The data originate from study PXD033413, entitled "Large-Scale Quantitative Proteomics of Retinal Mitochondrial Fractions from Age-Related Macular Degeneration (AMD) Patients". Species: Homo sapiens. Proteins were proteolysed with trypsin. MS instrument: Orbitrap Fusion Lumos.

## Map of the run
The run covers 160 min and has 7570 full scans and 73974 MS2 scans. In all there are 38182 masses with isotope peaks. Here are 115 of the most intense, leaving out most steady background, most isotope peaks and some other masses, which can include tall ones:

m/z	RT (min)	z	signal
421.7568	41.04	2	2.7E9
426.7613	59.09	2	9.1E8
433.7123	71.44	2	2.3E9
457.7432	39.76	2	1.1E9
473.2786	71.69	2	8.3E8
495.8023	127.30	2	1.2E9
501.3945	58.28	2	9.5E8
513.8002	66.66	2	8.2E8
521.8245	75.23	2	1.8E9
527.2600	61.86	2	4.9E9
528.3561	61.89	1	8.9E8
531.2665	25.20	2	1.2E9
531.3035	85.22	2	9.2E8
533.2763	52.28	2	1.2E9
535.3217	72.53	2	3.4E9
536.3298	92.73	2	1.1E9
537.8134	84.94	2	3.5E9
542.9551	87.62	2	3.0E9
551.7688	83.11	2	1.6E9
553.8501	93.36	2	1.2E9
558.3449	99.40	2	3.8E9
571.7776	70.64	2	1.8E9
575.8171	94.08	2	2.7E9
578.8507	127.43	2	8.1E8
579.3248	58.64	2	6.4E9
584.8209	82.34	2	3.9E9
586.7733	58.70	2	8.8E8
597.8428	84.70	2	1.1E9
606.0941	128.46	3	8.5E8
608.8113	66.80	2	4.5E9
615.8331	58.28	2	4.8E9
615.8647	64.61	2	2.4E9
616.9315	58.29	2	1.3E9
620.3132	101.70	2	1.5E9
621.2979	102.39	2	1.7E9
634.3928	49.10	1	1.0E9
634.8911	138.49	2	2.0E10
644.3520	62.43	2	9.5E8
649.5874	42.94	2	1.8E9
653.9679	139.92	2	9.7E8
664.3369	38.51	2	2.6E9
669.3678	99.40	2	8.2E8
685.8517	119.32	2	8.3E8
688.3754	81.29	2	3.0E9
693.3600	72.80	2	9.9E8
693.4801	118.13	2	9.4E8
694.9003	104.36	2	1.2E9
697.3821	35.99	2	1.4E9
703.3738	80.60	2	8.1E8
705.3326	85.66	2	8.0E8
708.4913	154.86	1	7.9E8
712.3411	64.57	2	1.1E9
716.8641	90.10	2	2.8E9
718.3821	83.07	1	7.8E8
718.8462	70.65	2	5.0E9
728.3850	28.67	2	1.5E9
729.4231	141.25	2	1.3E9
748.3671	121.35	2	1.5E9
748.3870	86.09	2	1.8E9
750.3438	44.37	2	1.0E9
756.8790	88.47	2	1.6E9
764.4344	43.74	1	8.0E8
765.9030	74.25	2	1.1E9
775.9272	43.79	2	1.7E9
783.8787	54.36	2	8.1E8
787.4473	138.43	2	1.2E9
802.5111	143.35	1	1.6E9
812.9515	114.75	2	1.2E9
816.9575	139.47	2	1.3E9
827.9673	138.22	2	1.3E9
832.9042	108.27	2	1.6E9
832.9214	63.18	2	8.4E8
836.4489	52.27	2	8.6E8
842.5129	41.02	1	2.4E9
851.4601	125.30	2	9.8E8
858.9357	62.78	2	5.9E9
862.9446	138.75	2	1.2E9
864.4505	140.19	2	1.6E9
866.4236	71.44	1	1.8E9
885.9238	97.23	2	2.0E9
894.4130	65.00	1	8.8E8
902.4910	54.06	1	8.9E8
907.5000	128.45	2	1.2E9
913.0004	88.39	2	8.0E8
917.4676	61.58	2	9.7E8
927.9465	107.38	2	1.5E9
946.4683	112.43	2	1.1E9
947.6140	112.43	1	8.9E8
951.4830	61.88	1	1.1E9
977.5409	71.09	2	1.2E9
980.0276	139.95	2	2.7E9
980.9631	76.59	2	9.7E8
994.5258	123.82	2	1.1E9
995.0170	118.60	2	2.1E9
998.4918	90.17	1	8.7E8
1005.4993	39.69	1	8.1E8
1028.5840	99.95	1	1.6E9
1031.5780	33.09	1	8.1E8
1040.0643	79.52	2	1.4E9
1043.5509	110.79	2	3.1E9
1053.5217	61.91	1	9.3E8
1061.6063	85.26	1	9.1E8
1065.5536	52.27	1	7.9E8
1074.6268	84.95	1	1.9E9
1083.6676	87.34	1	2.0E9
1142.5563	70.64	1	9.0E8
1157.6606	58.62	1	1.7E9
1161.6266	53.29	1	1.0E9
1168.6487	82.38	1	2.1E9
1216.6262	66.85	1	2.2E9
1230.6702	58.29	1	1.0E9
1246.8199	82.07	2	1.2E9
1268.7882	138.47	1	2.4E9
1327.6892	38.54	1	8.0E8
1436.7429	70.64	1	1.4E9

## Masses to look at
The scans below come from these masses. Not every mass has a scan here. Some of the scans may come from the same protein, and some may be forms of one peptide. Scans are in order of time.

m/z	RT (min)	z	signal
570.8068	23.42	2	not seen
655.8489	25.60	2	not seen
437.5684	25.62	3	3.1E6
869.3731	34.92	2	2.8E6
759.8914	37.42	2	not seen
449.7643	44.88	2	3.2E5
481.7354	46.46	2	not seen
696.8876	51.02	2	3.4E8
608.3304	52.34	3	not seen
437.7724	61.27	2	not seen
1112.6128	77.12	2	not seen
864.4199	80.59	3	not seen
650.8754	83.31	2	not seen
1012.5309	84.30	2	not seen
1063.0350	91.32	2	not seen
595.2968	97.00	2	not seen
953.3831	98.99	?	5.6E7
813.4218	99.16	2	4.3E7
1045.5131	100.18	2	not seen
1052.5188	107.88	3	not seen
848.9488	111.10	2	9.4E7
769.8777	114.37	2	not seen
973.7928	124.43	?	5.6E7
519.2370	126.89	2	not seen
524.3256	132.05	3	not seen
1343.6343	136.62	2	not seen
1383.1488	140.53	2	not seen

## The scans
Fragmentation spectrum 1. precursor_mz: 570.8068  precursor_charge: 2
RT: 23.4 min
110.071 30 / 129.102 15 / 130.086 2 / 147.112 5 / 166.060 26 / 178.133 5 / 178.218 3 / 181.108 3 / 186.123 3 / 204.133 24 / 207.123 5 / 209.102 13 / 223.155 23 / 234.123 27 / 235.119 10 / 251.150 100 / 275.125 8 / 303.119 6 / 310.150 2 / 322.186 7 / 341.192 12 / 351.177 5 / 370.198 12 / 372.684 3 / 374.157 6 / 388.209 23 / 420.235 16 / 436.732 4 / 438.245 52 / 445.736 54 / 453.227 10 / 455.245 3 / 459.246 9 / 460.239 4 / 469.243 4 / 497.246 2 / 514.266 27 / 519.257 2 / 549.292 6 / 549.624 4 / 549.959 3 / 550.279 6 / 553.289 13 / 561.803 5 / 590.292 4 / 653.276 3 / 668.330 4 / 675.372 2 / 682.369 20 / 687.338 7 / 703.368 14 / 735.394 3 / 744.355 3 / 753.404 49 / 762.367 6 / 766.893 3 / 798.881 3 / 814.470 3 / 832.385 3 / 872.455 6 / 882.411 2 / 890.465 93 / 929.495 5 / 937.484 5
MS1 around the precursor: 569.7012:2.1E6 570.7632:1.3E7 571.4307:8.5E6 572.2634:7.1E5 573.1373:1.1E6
Fragment assignments:
mz,ion
147.112,y1
204.133,y2
341.192,y3
438.245,y4
682.369,y6
753.404,y7
890.465,y8
445.736,y8(2+)
514.266,y9(2+)
251.150,b2
388.209,b3
459.246,b4
703.368,b6
937.484,b8
469.243,b8(2+)
129.102,y1-H2O
130.086,y1-NH3
186.123,y2-H2O
420.235,y4-H2O
370.198,b3-H2O
460.239,b8-H2O(2+)
223.155,a2
675.372,a6
561.803,precursor-H2O(2+)
181.108,int HA-CO
207.123,int PH-CO
209.102,int HA
235.119,int PH
275.125,int HH
322.186,int HAL
453.227,int HALM
110.071,immonium H
Best hit: LHHALMPHGK
Reliability: 99%
Runners-up: none in contention
Source protein: NADH dehydrogenase [ubiquinone] 1 alpha subcomplex subunit 9, mitochondrial (NDUFA9, Q16795)

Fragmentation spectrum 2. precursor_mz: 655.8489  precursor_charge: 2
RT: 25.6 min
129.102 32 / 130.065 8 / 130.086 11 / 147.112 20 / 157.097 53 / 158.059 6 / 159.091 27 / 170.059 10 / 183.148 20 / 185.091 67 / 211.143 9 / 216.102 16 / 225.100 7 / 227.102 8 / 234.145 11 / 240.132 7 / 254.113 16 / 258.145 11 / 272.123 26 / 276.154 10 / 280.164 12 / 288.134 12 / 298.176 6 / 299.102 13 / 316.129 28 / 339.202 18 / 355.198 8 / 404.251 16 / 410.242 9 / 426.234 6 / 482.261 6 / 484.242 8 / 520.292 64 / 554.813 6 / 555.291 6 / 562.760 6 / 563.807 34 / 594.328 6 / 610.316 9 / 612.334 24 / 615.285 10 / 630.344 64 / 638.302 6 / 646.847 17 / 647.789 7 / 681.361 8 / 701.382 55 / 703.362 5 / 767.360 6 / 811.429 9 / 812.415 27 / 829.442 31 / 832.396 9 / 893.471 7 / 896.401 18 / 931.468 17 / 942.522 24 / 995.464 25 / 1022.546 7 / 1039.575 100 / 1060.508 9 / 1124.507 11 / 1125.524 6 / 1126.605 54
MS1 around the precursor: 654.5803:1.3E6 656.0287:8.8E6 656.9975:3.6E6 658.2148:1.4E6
Fragment assignments:
mz,ion
147.112,y1
276.154,y2
404.251,y3
630.344,y5
701.382,y6
829.442,y7
942.522,y8
1039.575,y9
520.292,y9(2+)
1126.605,y10
563.807,y10(2+)
612.334,y11(2+)
185.091,b2
272.123,b3
482.261,b5
610.316,b6
681.361,b7
129.102,y1-H2O
130.086,y1-NH3
258.145,y2-H2O
811.429,y7-H2O
812.415,y7-NH3
1022.546,y9-NH3
555.291,y10-NH3(2+)
254.113,b3-H2O
157.097,a2
646.847,precursor-H2O(2+)
183.148,int PL-CO
211.143,int PL
227.102,int PE
280.164,int SPL-H2O
298.176,int SPL
339.202,int PLQ
355.198,int PEK
410.242,int PLQA
426.234,int SPLQ
484.242,int PEKE
594.328,int PSPLQA
Best hit: SPSPLQAPEKEK
Reliability: 99%
Runners-up: none in contention
Source protein: Protein EFR3 homolog B (EFR3B, Q9Y2G0)
Apparently also in the isolation window: WEVEEM[Oxidation]KESK, charge 2, m/z 655.80; its peaks: y2 234.145, b2 316.129, y6 767.360, y7 896.401, y8 995.464, y9 1124.507

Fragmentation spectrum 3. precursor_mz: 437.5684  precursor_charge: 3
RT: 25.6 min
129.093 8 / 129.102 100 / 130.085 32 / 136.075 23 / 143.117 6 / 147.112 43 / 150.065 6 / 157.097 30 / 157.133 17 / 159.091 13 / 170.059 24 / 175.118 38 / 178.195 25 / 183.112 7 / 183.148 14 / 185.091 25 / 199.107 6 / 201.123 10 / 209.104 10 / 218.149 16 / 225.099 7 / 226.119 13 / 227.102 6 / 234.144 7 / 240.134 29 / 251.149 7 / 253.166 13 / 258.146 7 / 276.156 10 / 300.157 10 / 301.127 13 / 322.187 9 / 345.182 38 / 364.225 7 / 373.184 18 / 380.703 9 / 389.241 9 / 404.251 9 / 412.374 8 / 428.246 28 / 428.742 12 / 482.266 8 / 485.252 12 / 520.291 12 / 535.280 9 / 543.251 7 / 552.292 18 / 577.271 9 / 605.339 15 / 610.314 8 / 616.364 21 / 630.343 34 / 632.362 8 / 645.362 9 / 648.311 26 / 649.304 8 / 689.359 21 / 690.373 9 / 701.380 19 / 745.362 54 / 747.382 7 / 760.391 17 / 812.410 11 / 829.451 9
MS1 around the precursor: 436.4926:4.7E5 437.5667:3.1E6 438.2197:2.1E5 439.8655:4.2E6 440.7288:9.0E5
Same neutral mass as scan 2, in a different charge state and at about the same time. Recurring here: that scan's b6, y1, y2, y3, y5, y6, y7 and y9(2+).
Fragment assignments:
mz,ion
147.112,y1
276.156,y2
404.251,y3
630.343,y5
701.380,y6
829.451,y7
520.291,y9(2+)
185.091,b2
482.266,b5
610.314,b6
129.102,y1-H2O
130.085,y1-NH3
258.146,y2-H2O
812.410,y7-NH3
760.391,b8-H2O
157.097,a2
Best hit: SPSPLQAPEKEK
Reliability: 99%
Runners-up: none in contention
Source protein: Protein EFR3 homolog B (EFR3B, Q9Y2G0)
Apparently also in the isolation window: LAHYLEK, charge 2, m/z 437.24; its peaks: b3 322.187, y3 389.241, b4 485.252, y5 689.359

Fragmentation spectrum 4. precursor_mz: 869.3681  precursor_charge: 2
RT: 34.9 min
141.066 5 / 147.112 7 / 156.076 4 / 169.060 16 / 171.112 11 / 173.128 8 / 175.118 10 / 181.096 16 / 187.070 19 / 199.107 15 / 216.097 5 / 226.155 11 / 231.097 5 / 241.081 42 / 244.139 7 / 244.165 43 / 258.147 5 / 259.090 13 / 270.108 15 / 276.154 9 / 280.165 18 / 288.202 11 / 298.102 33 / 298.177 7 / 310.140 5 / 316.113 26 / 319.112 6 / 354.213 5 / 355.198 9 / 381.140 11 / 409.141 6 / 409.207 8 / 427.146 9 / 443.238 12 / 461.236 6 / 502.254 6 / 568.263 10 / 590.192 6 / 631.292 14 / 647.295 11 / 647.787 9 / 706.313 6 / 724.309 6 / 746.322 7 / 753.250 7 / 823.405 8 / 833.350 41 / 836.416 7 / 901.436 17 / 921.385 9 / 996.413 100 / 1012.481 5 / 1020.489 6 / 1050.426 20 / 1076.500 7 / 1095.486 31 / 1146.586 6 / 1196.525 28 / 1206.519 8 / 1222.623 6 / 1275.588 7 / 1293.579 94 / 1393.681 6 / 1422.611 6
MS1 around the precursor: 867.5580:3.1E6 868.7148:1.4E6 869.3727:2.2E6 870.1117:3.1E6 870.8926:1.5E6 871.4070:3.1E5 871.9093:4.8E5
Fragment assignments:
mz,ion
147.112,y1
244.165,y2
502.254,y4
631.292,y5
746.322,y6
833.350,y7
996.413,y8
1095.486,y9
1196.525,y10
1293.579,y11
647.295,y11(2+)
1422.611,y12
187.070,b2
316.113,b3
226.155,y2-H2O
355.198,y3-H2O
169.060,b2-H2O
298.102,b3-H2O
427.146,b4-H2O
724.309,b7-H2O
171.112,int PT-CO
181.096,int PT-H2O
199.107,int PT
231.097,int EE-CO
241.081,int EE-H2O
259.090,int EE
280.165,int PTV-H2O
298.177,int PTV
461.236,int PTVY
Best hit: EGEEPTVYSDEEEPK
Reliability: 99%
Runners-up: none in contention
Source protein: Membrane-associated progesterone receptor component 1 (PGRMC1, O00264)

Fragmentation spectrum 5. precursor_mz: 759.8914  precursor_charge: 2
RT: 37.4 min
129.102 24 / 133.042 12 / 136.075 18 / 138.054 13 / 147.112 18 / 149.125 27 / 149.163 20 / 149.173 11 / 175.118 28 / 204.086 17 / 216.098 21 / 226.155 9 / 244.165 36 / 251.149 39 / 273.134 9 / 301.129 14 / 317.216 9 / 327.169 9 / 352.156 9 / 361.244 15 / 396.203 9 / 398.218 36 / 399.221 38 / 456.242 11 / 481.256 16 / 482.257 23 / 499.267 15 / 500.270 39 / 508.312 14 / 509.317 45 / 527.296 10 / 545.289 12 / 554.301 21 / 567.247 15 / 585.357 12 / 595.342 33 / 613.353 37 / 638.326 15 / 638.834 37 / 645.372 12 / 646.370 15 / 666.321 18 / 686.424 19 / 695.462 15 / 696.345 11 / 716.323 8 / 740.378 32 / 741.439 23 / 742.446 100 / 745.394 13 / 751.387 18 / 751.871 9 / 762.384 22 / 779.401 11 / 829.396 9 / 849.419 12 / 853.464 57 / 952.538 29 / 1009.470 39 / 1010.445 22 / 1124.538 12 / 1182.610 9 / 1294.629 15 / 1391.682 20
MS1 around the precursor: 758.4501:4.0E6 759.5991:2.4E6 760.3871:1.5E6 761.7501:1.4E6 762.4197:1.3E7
Fragment assignments:
mz,ion
175.118,y1
554.301,y5
740.378,y6
853.464,y7
952.538,y8
216.098,b2
567.247,b5
666.321,b6
779.401,b7
762.384,b7-NH3
638.326,a6
751.387,precursor-NH3(2+)
Best hit: SQVDHVIWPD[Dehydrated]GKR
Reliability: 85%
Runners-up: none in contention
Source protein: Adenosylhomocysteinase 3 (AHCYL2, Q96HN2) (or a close relative)

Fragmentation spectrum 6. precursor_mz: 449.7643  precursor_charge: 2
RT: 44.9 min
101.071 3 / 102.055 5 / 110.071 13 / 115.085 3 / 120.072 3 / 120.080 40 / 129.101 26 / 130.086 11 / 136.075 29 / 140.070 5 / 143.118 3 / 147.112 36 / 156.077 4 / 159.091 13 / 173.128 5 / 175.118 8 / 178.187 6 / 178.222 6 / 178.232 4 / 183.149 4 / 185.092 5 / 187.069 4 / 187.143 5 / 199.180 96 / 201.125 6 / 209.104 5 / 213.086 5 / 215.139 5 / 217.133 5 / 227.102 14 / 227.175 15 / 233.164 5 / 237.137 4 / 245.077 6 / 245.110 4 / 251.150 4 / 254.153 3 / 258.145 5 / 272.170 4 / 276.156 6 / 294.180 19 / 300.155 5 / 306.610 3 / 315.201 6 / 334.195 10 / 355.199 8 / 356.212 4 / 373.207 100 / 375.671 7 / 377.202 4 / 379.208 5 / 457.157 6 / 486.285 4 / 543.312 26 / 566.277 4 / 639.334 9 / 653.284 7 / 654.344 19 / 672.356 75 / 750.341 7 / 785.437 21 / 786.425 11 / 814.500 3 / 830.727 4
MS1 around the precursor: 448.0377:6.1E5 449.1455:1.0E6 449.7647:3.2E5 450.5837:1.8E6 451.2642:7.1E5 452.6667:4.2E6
Fragment assignments:
mz,ion
147.112,y1
276.156,y2
373.207,y3
486.285,y4
543.312,y5
672.356,y6
785.437,y7
227.175,b2
356.212,b3
129.101,y1-H2O
130.086,y1-NH3
258.145,y2-H2O
355.199,y3-H2O
654.344,y6-H2O
199.180,a2
187.069,int EG
227.102,int PE
300.155,int IEG
102.055,immonium E
Best hit: LIEGLPEK
Reliability: 99%
Runners-up: none in contention
Source protein: Large ribosomal subunit protein mL37 (MRPL37, Q9BZE1)

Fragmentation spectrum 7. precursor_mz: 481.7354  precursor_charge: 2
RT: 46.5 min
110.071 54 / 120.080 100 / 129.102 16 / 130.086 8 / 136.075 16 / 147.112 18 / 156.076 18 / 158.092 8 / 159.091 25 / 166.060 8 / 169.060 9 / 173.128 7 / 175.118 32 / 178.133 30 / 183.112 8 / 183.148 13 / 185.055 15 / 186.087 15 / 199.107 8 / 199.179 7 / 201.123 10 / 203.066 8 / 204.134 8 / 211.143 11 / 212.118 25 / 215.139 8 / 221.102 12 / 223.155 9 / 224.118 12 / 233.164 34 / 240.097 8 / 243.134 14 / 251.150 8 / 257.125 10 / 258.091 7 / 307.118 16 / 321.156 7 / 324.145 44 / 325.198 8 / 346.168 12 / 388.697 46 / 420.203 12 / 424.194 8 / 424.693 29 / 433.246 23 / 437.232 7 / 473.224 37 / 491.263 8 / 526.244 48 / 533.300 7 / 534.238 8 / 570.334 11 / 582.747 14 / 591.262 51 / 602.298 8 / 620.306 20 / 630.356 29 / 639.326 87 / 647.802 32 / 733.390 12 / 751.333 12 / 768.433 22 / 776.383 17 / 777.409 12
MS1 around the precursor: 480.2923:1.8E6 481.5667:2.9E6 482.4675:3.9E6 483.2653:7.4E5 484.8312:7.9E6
Fragment assignments:
mz,ion
175.118,y1
526.244,y4
639.326,y5
776.383,y6
388.697,y6(2+)
324.145,b2
437.232,b3
158.092,y1-NH3
321.156,y2-NH3
473.224,precursor-NH3(2+)
110.071,immonium H
136.075,immonium Y
159.091,immonium W
Best hit: WHLGMYR
Reliability: 95%
Runners-up: none in contention
Source protein: Arylsulfatase B (ARSB, P15848)

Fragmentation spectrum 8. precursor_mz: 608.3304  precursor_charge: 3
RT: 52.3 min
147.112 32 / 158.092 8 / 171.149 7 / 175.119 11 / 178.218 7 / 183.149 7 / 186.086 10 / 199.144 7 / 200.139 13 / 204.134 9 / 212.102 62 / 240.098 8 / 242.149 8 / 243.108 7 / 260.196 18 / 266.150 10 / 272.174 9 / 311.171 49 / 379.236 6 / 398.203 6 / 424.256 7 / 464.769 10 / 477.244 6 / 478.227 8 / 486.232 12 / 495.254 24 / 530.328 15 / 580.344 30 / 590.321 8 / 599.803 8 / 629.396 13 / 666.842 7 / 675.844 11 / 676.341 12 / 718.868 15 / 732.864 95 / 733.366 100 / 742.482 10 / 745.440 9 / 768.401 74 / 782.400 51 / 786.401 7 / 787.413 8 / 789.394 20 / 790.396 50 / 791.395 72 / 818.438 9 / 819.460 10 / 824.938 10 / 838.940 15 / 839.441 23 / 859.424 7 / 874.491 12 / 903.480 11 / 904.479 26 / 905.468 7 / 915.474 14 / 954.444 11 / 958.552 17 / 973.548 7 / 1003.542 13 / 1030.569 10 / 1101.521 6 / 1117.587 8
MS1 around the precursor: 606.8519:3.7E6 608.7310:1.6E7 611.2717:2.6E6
Fragment assignments:
mz,ion
147.112,y1
260.196,y2
486.232,b4
789.394,b6
675.844,b11(2+)
732.864,b12(2+)
782.400,b13(2+)
838.940,b14(2+)
819.460,y7-NH3
666.842,b11-H2O(2+)
478.227,int IYSN
676.341,b11(2+) 13C
733.366,b12(2+) 13C
839.441,b14(2+) 13C
Best hit: AREEFRPTIYSNVIK
Reliability: 90%
Runners-up: none in contention
Source protein: Guanine nucleotide-binding protein subunit alpha-13 (GNA13, Q14344)

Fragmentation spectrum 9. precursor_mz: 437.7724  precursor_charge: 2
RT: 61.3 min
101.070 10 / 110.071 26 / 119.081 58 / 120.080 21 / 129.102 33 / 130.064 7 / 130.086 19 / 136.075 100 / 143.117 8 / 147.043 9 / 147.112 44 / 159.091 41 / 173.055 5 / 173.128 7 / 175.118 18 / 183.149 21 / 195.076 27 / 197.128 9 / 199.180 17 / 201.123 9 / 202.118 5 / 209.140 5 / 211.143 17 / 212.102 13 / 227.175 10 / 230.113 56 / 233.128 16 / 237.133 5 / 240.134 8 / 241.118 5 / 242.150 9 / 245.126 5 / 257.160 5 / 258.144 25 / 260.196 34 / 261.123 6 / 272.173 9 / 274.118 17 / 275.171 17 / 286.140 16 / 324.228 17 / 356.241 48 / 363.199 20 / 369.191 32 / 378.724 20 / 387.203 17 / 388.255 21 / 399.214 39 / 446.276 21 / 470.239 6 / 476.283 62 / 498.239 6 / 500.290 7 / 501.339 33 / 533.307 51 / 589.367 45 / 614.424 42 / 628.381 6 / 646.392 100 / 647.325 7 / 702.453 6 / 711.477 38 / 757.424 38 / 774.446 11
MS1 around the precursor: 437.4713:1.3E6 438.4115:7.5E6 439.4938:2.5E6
Fragment assignments:
mz,ion
147.112,y1
275.171,y2
388.255,y3
501.339,y4
614.424,y5
711.477,y6
356.241,y6(2+)
261.123,b2
129.102,y1-H2O
130.086,y1-NH3
257.160,y2-H2O
258.144,y2-NH3
233.128,a2
324.228,int PLL
101.070,immonium Q
136.075,immonium Y
Best hit: YPLLLQK
Reliability: 99%
Runners-up: none in contention
Source protein: Rho guanine nucleotide exchange factor 37 (ARHGEF37, A1IGU5)
Apparently also in the isolation window: TQLSWLK, charge 2, m/z 438.25; its peaks: b2 230.113, y2 260.196, y3 446.276, y4 533.307, y5 646.392, y6 774.446

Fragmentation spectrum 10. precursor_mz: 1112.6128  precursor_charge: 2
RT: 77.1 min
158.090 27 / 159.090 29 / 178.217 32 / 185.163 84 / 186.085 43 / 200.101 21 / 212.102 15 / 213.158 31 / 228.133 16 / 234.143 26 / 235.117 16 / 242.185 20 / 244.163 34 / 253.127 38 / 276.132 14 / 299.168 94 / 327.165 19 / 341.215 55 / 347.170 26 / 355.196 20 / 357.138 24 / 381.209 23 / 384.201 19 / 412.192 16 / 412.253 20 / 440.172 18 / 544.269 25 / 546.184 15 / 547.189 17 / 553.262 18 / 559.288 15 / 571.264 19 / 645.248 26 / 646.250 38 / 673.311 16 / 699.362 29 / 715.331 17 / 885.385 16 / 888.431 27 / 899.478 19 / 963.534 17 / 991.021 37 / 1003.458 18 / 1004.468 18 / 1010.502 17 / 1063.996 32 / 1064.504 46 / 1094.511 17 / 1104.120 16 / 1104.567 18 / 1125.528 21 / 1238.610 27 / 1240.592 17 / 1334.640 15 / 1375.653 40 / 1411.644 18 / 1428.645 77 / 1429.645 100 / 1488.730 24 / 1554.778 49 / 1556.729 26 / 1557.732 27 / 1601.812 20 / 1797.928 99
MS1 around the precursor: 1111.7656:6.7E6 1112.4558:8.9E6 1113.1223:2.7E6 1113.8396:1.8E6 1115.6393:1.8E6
Fragment assignments:
mz,ion
244.163,y2
559.288,y4
1010.502,y8
1125.528,y9
1238.610,y10
1375.653,y11
1488.730,y12
1601.812,y13
1797.928,y15
899.478,y15(2+)
963.534,y16(2+)
186.085,b2
299.168,b3
991.021,b17(2+)
355.196,y3-H2O
158.090,a2
1104.120,precursor-NH3(2+)
159.090,immonium W
Best hit: NAIKPVLIHLDNHSLWEPK
Reliability: 99%
Runners-up: none in contention
Source protein: Protein EFR3 homolog B (EFR3B, Q9Y2G0)

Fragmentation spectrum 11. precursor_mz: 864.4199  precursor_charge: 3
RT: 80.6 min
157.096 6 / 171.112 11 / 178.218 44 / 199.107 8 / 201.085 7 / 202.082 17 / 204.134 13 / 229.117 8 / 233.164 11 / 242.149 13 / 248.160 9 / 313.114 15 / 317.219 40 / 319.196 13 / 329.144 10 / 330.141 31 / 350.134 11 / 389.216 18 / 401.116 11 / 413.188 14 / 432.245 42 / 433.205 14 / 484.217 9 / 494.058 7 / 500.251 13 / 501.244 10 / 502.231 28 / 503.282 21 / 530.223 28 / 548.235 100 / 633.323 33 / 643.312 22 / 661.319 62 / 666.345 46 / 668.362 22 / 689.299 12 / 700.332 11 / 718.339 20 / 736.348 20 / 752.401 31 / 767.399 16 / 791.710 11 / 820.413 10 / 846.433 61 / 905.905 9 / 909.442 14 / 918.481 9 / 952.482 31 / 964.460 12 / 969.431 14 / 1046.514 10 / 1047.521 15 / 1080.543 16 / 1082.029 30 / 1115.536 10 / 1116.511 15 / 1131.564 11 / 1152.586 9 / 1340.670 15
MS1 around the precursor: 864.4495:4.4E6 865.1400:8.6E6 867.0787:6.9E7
Fragment assignments:
mz,ion
248.160,y2
319.196,y3
668.362,y6
1046.514,y17(2+)
1082.029,y18(2+)
1131.564,y19(2+)
202.082,b2
330.141,b3
500.251,b5
905.905,b15(2+)
964.460,y16-NH3(2+)
313.114,b3-NH3
Best hit: SNQVAFQHFQELDEHISYVATK
Reliability: 90%
Runners-up: none in contention
Source protein: Exocyst complex component 5 (EXOC5, O00471)

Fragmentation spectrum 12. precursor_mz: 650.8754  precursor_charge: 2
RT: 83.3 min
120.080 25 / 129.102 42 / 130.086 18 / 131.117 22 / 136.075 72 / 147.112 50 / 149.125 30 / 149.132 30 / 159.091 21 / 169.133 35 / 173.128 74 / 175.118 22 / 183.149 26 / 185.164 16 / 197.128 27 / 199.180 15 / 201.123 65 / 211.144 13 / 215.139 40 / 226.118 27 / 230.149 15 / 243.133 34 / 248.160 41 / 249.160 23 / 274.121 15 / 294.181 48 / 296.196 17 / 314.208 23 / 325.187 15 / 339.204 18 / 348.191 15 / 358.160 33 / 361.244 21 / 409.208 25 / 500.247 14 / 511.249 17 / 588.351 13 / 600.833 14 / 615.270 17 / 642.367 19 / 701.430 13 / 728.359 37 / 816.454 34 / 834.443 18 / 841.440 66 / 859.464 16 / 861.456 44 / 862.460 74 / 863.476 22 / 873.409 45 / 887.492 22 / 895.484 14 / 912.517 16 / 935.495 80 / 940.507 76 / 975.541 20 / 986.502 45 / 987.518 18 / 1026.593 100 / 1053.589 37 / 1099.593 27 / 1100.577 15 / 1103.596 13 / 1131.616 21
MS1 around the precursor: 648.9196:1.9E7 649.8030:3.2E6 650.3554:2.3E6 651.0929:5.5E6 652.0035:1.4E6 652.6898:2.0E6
Fragment assignments:
mz,ion
147.112,y1
248.160,y2
361.244,y3
500.247,b4
615.270,b5
728.359,b6
841.440,b7
940.507,b8
1053.589,b9
129.102,y1-H2O
130.086,y1-NH3
230.149,y2-H2O
912.517,a8
642.367,precursor-NH3(2+)
296.196,int VLT-H2O
314.208,int VLT
Best hit: DRLDDIIVLTK
Reliability: 99%
Runners-up: none in contention
Source protein: LysM and putative peptidoglycan-binding domain-containing protein 3 (LYSMD3, Q7Z3D4)

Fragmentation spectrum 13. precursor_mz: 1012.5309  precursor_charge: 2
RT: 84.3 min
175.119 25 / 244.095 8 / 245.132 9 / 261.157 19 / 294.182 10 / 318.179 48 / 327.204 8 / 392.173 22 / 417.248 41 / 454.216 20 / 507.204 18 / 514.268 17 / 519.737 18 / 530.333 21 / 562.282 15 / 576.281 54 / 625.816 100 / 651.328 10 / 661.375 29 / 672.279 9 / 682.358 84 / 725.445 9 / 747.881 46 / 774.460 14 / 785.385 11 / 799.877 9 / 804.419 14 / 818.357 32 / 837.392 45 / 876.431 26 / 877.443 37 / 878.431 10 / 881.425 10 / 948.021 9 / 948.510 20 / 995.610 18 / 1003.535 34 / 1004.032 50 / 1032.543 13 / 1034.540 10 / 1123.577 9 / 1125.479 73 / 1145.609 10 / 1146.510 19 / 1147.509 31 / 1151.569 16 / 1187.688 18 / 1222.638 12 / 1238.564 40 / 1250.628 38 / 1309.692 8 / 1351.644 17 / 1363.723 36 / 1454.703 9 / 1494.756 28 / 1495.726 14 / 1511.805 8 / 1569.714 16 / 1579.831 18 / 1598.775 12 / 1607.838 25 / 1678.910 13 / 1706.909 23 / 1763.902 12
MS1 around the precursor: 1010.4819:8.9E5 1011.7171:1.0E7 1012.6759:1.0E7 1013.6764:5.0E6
Fragment assignments:
mz,ion
261.157,y2
318.179,y3
417.248,y4
530.333,y5
661.375,y6
774.460,y7
1187.688,y11
948.021,y17(2+)
514.268,b4
651.328,b5
837.392,b7
519.737,b9(2+)
1151.569,b10
576.281,b10(2+)
1250.628,b11
625.816,b11(2+)
1363.723,b12
682.358,b12(2+)
1494.756,b13
747.881,b13(2+)
1607.838,b14
804.419,b14(2+)
1706.909,b15
1579.831,a14
1678.910,a15
1003.535,precursor-H2O(2+)
1004.032,precursor-NH3(2+)
245.132,int IM
327.204,int NIV
Best hit: ELRDHADSNIVIMLVGNK
Reliability: 99%
Runners-up: none in contention
Source protein: Ras-related protein Rab-11B (RAB11B, Q15907) (or a close relative)

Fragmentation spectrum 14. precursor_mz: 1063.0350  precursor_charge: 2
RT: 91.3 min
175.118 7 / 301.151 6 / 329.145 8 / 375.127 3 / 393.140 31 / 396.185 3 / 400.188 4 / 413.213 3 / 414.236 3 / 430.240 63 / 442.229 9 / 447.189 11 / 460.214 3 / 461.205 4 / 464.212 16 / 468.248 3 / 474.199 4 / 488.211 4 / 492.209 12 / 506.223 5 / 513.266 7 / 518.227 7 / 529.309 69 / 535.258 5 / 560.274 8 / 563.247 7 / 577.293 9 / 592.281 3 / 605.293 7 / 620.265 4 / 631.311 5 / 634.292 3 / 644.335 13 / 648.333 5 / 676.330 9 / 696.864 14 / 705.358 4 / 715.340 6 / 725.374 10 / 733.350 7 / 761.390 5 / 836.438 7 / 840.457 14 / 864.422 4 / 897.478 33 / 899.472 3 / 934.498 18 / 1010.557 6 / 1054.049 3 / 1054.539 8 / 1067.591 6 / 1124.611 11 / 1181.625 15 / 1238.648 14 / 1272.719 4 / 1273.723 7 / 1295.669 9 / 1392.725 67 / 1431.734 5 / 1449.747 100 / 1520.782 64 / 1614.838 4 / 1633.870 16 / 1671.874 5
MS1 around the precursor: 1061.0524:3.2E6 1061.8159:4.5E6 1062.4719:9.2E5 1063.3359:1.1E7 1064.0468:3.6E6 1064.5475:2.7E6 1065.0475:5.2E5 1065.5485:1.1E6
Fragment assignments:
mz,ion
175.118,y1
430.240,y4
529.309,y5
644.335,y6
840.457,y8
897.478,y9
1010.557,y10
1067.591,y11
1124.611,y12
1181.625,y13
1238.648,y14
1295.669,y15
648.333,y15(2+)
1392.725,y16
696.864,y16(2+)
1449.747,y17
725.374,y17(2+)
1520.782,y18
1633.870,y19
393.140,b4
492.209,b5
605.293,b6
676.330,b7
733.350,b8
413.213,y4-NH3
1431.734,y17-H2O
375.127,b4-H2O
474.199,b5-H2O
715.340,b8-H2O
464.212,a5
705.358,a8
329.145,int GGDV
Best hit: YGGDVLAGPGGGGGLGPVDVPSAR
Reliability: 99%
Runners-up: none in contention
Source protein: Proton-coupled zinc antiporter SLC30A5 (SLC30A5, Q8TAD4)

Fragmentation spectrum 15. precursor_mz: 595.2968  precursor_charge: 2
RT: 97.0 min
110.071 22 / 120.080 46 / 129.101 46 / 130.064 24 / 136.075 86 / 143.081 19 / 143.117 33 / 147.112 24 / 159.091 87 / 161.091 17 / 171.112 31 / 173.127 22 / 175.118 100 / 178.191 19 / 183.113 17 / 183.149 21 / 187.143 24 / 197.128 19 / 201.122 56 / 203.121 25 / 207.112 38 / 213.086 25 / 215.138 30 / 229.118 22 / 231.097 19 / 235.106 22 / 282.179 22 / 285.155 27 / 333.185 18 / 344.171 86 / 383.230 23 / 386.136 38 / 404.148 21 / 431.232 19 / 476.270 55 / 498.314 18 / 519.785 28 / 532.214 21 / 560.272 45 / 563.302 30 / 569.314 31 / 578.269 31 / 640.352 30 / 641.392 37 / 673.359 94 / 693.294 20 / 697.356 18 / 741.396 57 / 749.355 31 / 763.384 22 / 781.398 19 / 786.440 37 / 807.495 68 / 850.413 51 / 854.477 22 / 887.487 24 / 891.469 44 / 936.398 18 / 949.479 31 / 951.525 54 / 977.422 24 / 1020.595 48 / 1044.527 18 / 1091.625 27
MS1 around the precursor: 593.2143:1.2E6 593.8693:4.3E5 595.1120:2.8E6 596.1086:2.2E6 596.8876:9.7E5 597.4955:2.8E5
Fragment assignments:
mz,ion
175.118,y1
431.232,y3
560.272,y4
673.359,y5
786.440,y6
887.487,y7
404.148,b3
386.136,b3-H2O
Best hit: [Acetyl]-METILEQQR
Reliability: 99%
Runners-up: none in contention
Source protein: Splicing factor 3A subunit 3 (SF3A3, Q12874)

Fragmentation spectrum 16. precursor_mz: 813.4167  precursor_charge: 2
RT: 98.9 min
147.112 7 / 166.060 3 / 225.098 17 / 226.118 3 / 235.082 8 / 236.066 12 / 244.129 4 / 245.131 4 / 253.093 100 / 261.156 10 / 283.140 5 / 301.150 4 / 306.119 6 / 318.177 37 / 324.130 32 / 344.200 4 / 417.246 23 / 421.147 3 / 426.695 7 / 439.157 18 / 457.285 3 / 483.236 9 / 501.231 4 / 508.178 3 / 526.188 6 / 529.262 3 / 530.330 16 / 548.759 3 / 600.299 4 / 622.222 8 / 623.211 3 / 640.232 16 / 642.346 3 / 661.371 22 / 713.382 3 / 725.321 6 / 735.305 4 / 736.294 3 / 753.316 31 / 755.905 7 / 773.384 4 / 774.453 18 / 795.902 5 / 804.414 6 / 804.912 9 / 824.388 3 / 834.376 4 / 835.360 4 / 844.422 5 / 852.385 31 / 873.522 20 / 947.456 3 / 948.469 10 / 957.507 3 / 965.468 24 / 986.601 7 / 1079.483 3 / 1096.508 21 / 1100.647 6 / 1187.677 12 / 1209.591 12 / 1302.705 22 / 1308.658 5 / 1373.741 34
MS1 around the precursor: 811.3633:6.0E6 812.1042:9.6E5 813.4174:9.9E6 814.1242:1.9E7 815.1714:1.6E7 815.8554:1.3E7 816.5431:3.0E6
Against scan 13, this peptide measures about 398.23 Da lighter. Shared peaks include that scan's y2, y3, y4, y5, y6, y7 and y11. Shifted by that mass, divided by the ion's charge: that scan's b5 to 253.093 (b2 here), b7 to 439.157 (b4 here), b11 to 852.385 (b8 here), b11(2+) to 426.695 (b8(2+) here), b12(2+) to 483.236 (b9(2+) here).
Fragment assignments:
mz,ion
147.112,y1
261.156,y2
318.177,y3
417.246,y4
530.330,y5
661.371,y6
774.453,y7
873.522,y8
986.601,y9
1100.647,y10
1187.677,y11
1302.705,y12
1373.741,y13
755.905,y14(2+)
253.093,b2
324.130,b3
439.157,b4
526.188,b5
640.232,b6
753.316,b7
852.385,b8
426.695,b8(2+)
965.468,b9
483.236,b9(2+)
1096.508,b10
548.759,b10(2+)
1209.591,b11
1308.658,b12
244.129,y2-NH3
301.150,y3-NH3
235.082,b2-H2O
306.119,b3-H2O
421.147,b4-H2O
508.178,b5-H2O
622.222,b6-H2O
623.211,b6-NH3
735.305,b7-H2O
736.294,b7-NH3
834.376,b8-H2O
835.360,b8-NH3
947.456,b9-H2O
1079.483,b10-NH3
225.098,a2
725.321,a7
824.388,a8
804.414,precursor-H2O(2+)
804.912,precursor-NH3(2+)
245.131,int IM
344.200,int VIM
457.285,int IVIM
Best hit: DHADSNIVIMLVGNK
Reliability: 99%
Runners-up: none in contention
Source protein: Ras-related protein Rab-11B (RAB11B, Q15907) (or a close relative)

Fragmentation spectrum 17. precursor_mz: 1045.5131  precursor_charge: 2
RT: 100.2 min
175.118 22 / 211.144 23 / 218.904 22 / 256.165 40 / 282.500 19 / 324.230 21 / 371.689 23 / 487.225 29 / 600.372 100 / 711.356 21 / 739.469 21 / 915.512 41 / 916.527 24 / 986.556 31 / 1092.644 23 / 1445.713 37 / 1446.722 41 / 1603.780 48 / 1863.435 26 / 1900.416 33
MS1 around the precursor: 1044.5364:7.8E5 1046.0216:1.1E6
Fragment assignments:
mz,ion
600.372,y6
915.512,y9
986.556,y10
1445.713,y14
1603.780,y16
256.165,b3
487.225,b5
1446.722,y14 13C
Best hit: AALAC[Carbamidomethyl]SAGDTWASEVGPVLSK
Reliability: 90%
Runners-up: none in contention
Source protein: Transmembrane protein 19 (TMEM19, Q96HH6)

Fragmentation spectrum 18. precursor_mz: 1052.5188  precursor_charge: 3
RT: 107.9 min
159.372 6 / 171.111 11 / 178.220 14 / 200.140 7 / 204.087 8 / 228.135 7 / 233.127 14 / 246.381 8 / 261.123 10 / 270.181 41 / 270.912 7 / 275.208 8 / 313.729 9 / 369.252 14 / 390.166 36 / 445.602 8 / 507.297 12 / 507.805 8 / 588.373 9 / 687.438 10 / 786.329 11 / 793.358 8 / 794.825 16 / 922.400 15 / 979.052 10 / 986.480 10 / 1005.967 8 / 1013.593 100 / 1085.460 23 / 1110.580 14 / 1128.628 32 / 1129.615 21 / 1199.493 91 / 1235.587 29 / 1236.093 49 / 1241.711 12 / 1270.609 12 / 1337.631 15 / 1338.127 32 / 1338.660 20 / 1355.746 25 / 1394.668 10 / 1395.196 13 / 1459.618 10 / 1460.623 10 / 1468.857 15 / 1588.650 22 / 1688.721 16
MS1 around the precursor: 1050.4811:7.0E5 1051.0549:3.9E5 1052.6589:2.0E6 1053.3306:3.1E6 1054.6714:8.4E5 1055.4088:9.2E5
Fragment assignments:
mz,ion
275.208,y2
588.373,y5
687.438,y6
1013.593,y10
507.297,y10(2+)
1128.628,y11
1241.711,y12
1355.746,y13
1468.857,y14
979.052,y18(2+)
793.358,b6
922.400,b7
1085.460,b8
1199.493,b9
1459.618,b11
1588.650,b12
794.825,b12(2+)
786.329,b12-NH3(2+)
1005.967,b16-NH3(2+)
171.111,int VA
200.140,int LN-CO
228.135,int LN
233.127,int PY-CO
261.123,int PY
390.166,int PYE
1460.623,b11 13C
Best hit: TDREYQEYNPYEVLNLDPGATVAEIKK
Reliability: 99%
Runners-up: none in contention
Source protein: Translocation protein SEC63 homolog (SEC63, Q9UGP8)

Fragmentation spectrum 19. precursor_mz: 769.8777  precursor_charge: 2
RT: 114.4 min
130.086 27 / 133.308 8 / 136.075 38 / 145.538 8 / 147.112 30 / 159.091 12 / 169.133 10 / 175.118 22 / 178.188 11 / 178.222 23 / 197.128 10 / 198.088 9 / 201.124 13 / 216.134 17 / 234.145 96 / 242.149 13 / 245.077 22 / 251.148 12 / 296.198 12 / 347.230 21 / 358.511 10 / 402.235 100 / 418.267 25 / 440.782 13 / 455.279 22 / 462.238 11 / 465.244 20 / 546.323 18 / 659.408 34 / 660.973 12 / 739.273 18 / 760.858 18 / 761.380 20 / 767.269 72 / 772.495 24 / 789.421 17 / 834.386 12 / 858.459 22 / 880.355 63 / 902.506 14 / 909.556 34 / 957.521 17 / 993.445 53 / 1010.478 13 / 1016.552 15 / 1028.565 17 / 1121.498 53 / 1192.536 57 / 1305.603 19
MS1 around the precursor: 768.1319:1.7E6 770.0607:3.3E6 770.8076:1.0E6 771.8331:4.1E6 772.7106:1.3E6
Fragment assignments:
mz,ion
147.112,y1
234.145,y2
347.230,y3
418.267,y4
546.323,y5
659.408,y6
772.495,y7
909.556,y8
455.279,y8(2+)
767.269,b6
880.355,b7
993.445,b8
1121.498,b9
1192.536,b10
1305.603,b11
130.086,y1-NH3
216.134,y2-H2O
739.273,a6
761.380,precursor-NH3(2+)
201.124,int IS
242.149,int LQ
245.077,int ED
Best hit: C[Pyro-carbamidomethyl]LEDEHLLQAISK
Reliability: 70%
Runners-up: none in contention
Source protein: Phosphatidylinositol-3,5-bisphosphate 3-phosphatase MTMR6 (MTMR6, Q9Y217), if the peptide is right

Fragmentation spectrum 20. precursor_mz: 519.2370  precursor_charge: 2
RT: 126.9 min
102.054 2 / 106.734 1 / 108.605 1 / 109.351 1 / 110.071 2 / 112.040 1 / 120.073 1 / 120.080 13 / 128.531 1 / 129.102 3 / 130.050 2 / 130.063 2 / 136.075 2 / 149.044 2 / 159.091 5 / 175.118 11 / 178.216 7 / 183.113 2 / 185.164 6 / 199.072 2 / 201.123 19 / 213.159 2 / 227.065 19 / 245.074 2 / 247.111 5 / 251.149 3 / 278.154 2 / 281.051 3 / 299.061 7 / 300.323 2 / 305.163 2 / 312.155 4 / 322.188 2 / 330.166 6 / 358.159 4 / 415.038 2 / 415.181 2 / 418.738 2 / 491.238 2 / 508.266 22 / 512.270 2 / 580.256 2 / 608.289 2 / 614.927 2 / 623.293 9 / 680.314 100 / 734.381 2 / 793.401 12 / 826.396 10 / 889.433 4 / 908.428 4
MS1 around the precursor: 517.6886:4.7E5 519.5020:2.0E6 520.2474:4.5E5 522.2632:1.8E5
Fragment assignments:
mz,ion
175.118,y1
322.188,y2
508.266,y3
623.293,y4
312.155,y4(2+)
680.314,y5
793.401,y6
908.428,y7
130.050,b1
245.074,b2
358.159,b3
415.181,b4
305.163,y2-NH3
491.238,y3-NH3
227.065,b2-H2O
102.054,a1
330.166,a3
120.080,immonium F
159.091,immonium W
Best hit: [Acetyl]-SDIGDWFR
Reliability: 99%
Runners-up: none in contention
Source protein: Derlin-1 (DERL1, Q9BUN8)

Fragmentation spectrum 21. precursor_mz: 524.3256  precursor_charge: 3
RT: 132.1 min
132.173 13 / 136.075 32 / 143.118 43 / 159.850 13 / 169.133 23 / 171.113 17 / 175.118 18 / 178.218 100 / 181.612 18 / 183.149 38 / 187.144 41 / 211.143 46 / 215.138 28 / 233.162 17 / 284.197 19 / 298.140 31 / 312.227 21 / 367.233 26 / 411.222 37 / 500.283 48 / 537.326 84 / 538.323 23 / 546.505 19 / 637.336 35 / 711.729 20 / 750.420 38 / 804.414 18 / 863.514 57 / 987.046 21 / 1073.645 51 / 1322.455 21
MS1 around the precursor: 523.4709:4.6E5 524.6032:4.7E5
Fragment assignments:
mz,ion
175.118,y1
500.283,y4
637.336,y5
750.420,y6
863.514,y7
1073.645,y9
537.326,y9(2+)
171.113,b2
284.197,b3
367.233,b4-H2O
143.118,a2
183.149,int IP-CO
187.144,int LT-CO
211.143,int IP
215.138,int LT
Best hit: GLLTIPIIIHPIDR
Reliability: 99%
Runners-up: none in contention
Source protein: Mitochondrial fission process protein 1 (MTFP1, Q9UDX5)

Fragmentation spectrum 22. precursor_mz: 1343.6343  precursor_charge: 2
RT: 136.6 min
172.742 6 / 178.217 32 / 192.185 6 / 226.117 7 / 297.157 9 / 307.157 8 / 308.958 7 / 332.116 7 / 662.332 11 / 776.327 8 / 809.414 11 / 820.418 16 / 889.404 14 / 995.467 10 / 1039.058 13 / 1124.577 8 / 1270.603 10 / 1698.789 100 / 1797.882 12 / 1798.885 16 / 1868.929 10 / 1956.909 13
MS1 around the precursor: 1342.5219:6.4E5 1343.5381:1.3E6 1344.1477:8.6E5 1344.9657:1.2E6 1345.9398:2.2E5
Fragment assignments:
mz,ion
809.414,y6
1270.603,y9
1698.789,y13
1797.882,y14
1868.929,y15
889.404,b9
1798.885,y14 13C
Best hit: GILSC[Carbamidomethyl]EASAVPMAEFQWFKEETR
Reliability: 60%
Runners-up: none in contention
Source protein: Opioid-binding protein/cell adhesion molecule (OPCML, Q14982), if the peptide is right

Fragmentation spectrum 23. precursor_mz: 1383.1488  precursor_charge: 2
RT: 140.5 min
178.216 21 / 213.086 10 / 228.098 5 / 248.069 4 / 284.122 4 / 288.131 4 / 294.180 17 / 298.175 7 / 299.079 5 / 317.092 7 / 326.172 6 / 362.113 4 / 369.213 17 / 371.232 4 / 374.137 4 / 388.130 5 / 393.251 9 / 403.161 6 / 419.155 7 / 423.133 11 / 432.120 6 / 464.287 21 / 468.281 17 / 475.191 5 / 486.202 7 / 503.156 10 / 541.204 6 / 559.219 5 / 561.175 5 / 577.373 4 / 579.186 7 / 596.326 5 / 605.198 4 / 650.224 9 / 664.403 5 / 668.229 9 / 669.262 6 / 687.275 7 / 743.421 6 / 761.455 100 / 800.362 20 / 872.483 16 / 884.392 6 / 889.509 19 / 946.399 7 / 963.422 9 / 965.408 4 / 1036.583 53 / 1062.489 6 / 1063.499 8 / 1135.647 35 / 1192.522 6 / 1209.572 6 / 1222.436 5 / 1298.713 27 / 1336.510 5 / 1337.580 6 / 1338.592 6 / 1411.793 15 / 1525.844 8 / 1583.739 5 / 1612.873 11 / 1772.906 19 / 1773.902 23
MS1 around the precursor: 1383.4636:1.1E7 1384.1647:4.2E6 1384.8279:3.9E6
Fragment assignments:
mz,ion
294.180,y2
393.251,y3
464.287,y4
577.373,y5
664.403,y6
761.455,y7
889.509,y8
1036.583,y9
1135.647,y10
1298.713,y11
1411.793,y12
1525.844,y13
1612.873,y14
1772.906,y15
423.133,b3
668.229,b6
872.483,y8-NH3
579.186,b5-H2O
650.224,b6-H2O
213.086,int PD
248.069,int C[Carbamidomethyl]S
284.122,int APD
298.175,int PSL
326.172,int PDI
362.113,int C[Carbamidomethyl]SN
369.213,int PSLA
468.281,int PSLAV
486.202,int PDIC[Carbamidomethyl]
687.275,int PDIC[Carbamidomethyl]SN
1773.902,y15 13C
Best hit: FDC[Carbamidomethyl]SSAPDIC[Carbamidomethyl]SNLYVFQPSLAVFK
Reliability: 99%
Runners-up: none in contention
Source protein: DnaJ homolog subfamily C member 10 (DNAJC10, Q8IXB1)

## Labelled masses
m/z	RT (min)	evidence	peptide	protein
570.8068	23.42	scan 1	LHHALMPHGK	NDUFA9
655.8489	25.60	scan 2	SPSPLQAPEKEK	EFR3B
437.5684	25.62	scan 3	SPSPLQAPEKEK	EFR3B
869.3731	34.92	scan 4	EGEEPTVYSDEEEPK	PGRMC1
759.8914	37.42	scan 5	SQVDHVIWPD[Dehydrated]GKR	AHCYL2 (or a close relative)
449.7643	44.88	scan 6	LIEGLPEK	MRPL37
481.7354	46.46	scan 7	WHLGMYR	ARSB
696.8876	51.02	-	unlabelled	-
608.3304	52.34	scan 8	AREEFRPTIYSNVIK	GNA13
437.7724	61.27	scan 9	YPLLLQK	ARHGEF37
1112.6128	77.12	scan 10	NAIKPVLIHLDNHSLWEPK	EFR3B
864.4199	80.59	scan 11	SNQVAFQHFQELDEHISYVATK	EXOC5
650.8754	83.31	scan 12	DRLDDIIVLTK	LYSMD3
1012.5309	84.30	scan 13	ELRDHADSNIVIMLVGNK	RAB11B (or a close relative)
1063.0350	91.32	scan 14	YGGDVLAGPGGGGGLGPVDVPSAR	SLC30A5
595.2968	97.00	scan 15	[Acetyl]-METILEQQR	SF3A3
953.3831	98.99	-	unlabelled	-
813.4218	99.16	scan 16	DHADSNIVIMLVGNK	RAB11B (or a close relative)
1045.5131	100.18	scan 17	AALAC[Carbamidomethyl]SAGDTWASEVGPVLSK	TMEM19
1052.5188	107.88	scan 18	TDREYQEYNPYEVLNLDPGATVAEIKK	SEC63
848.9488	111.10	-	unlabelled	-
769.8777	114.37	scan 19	C[Pyro-carbamidomethyl]LEDEHLLQAISK (uncertain)	MTMR6, if the peptide is right
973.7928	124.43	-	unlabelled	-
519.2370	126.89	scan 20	[Acetyl]-SDIGDWFR	DERL1
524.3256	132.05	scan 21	GLLTIPIIIHPIDR	MTFP1
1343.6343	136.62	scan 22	GILSC[Carbamidomethyl]EASAVPMAEFQWFKEETR (uncertain)	OPCML, if the peptide is right
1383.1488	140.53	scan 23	FDC[Carbamidomethyl]SSAPDIC[Carbamidomethyl]SNLYVFQPSLAVFK	DNAJC10

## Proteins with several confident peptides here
- Scans 2, 3 and 10: 2 peptides of Protein EFR3 homolog B (EFR3B, Q9Y2G0). These scans cover residues 214-225 and 250-268 of its 817 residues.
- Scans 13 and 16: 2 peptides of Ras-related protein Rab-11B (RAB11B, Q15907). These scans cover residues 108-125 of its 218 residues. Each could also come from a close relative.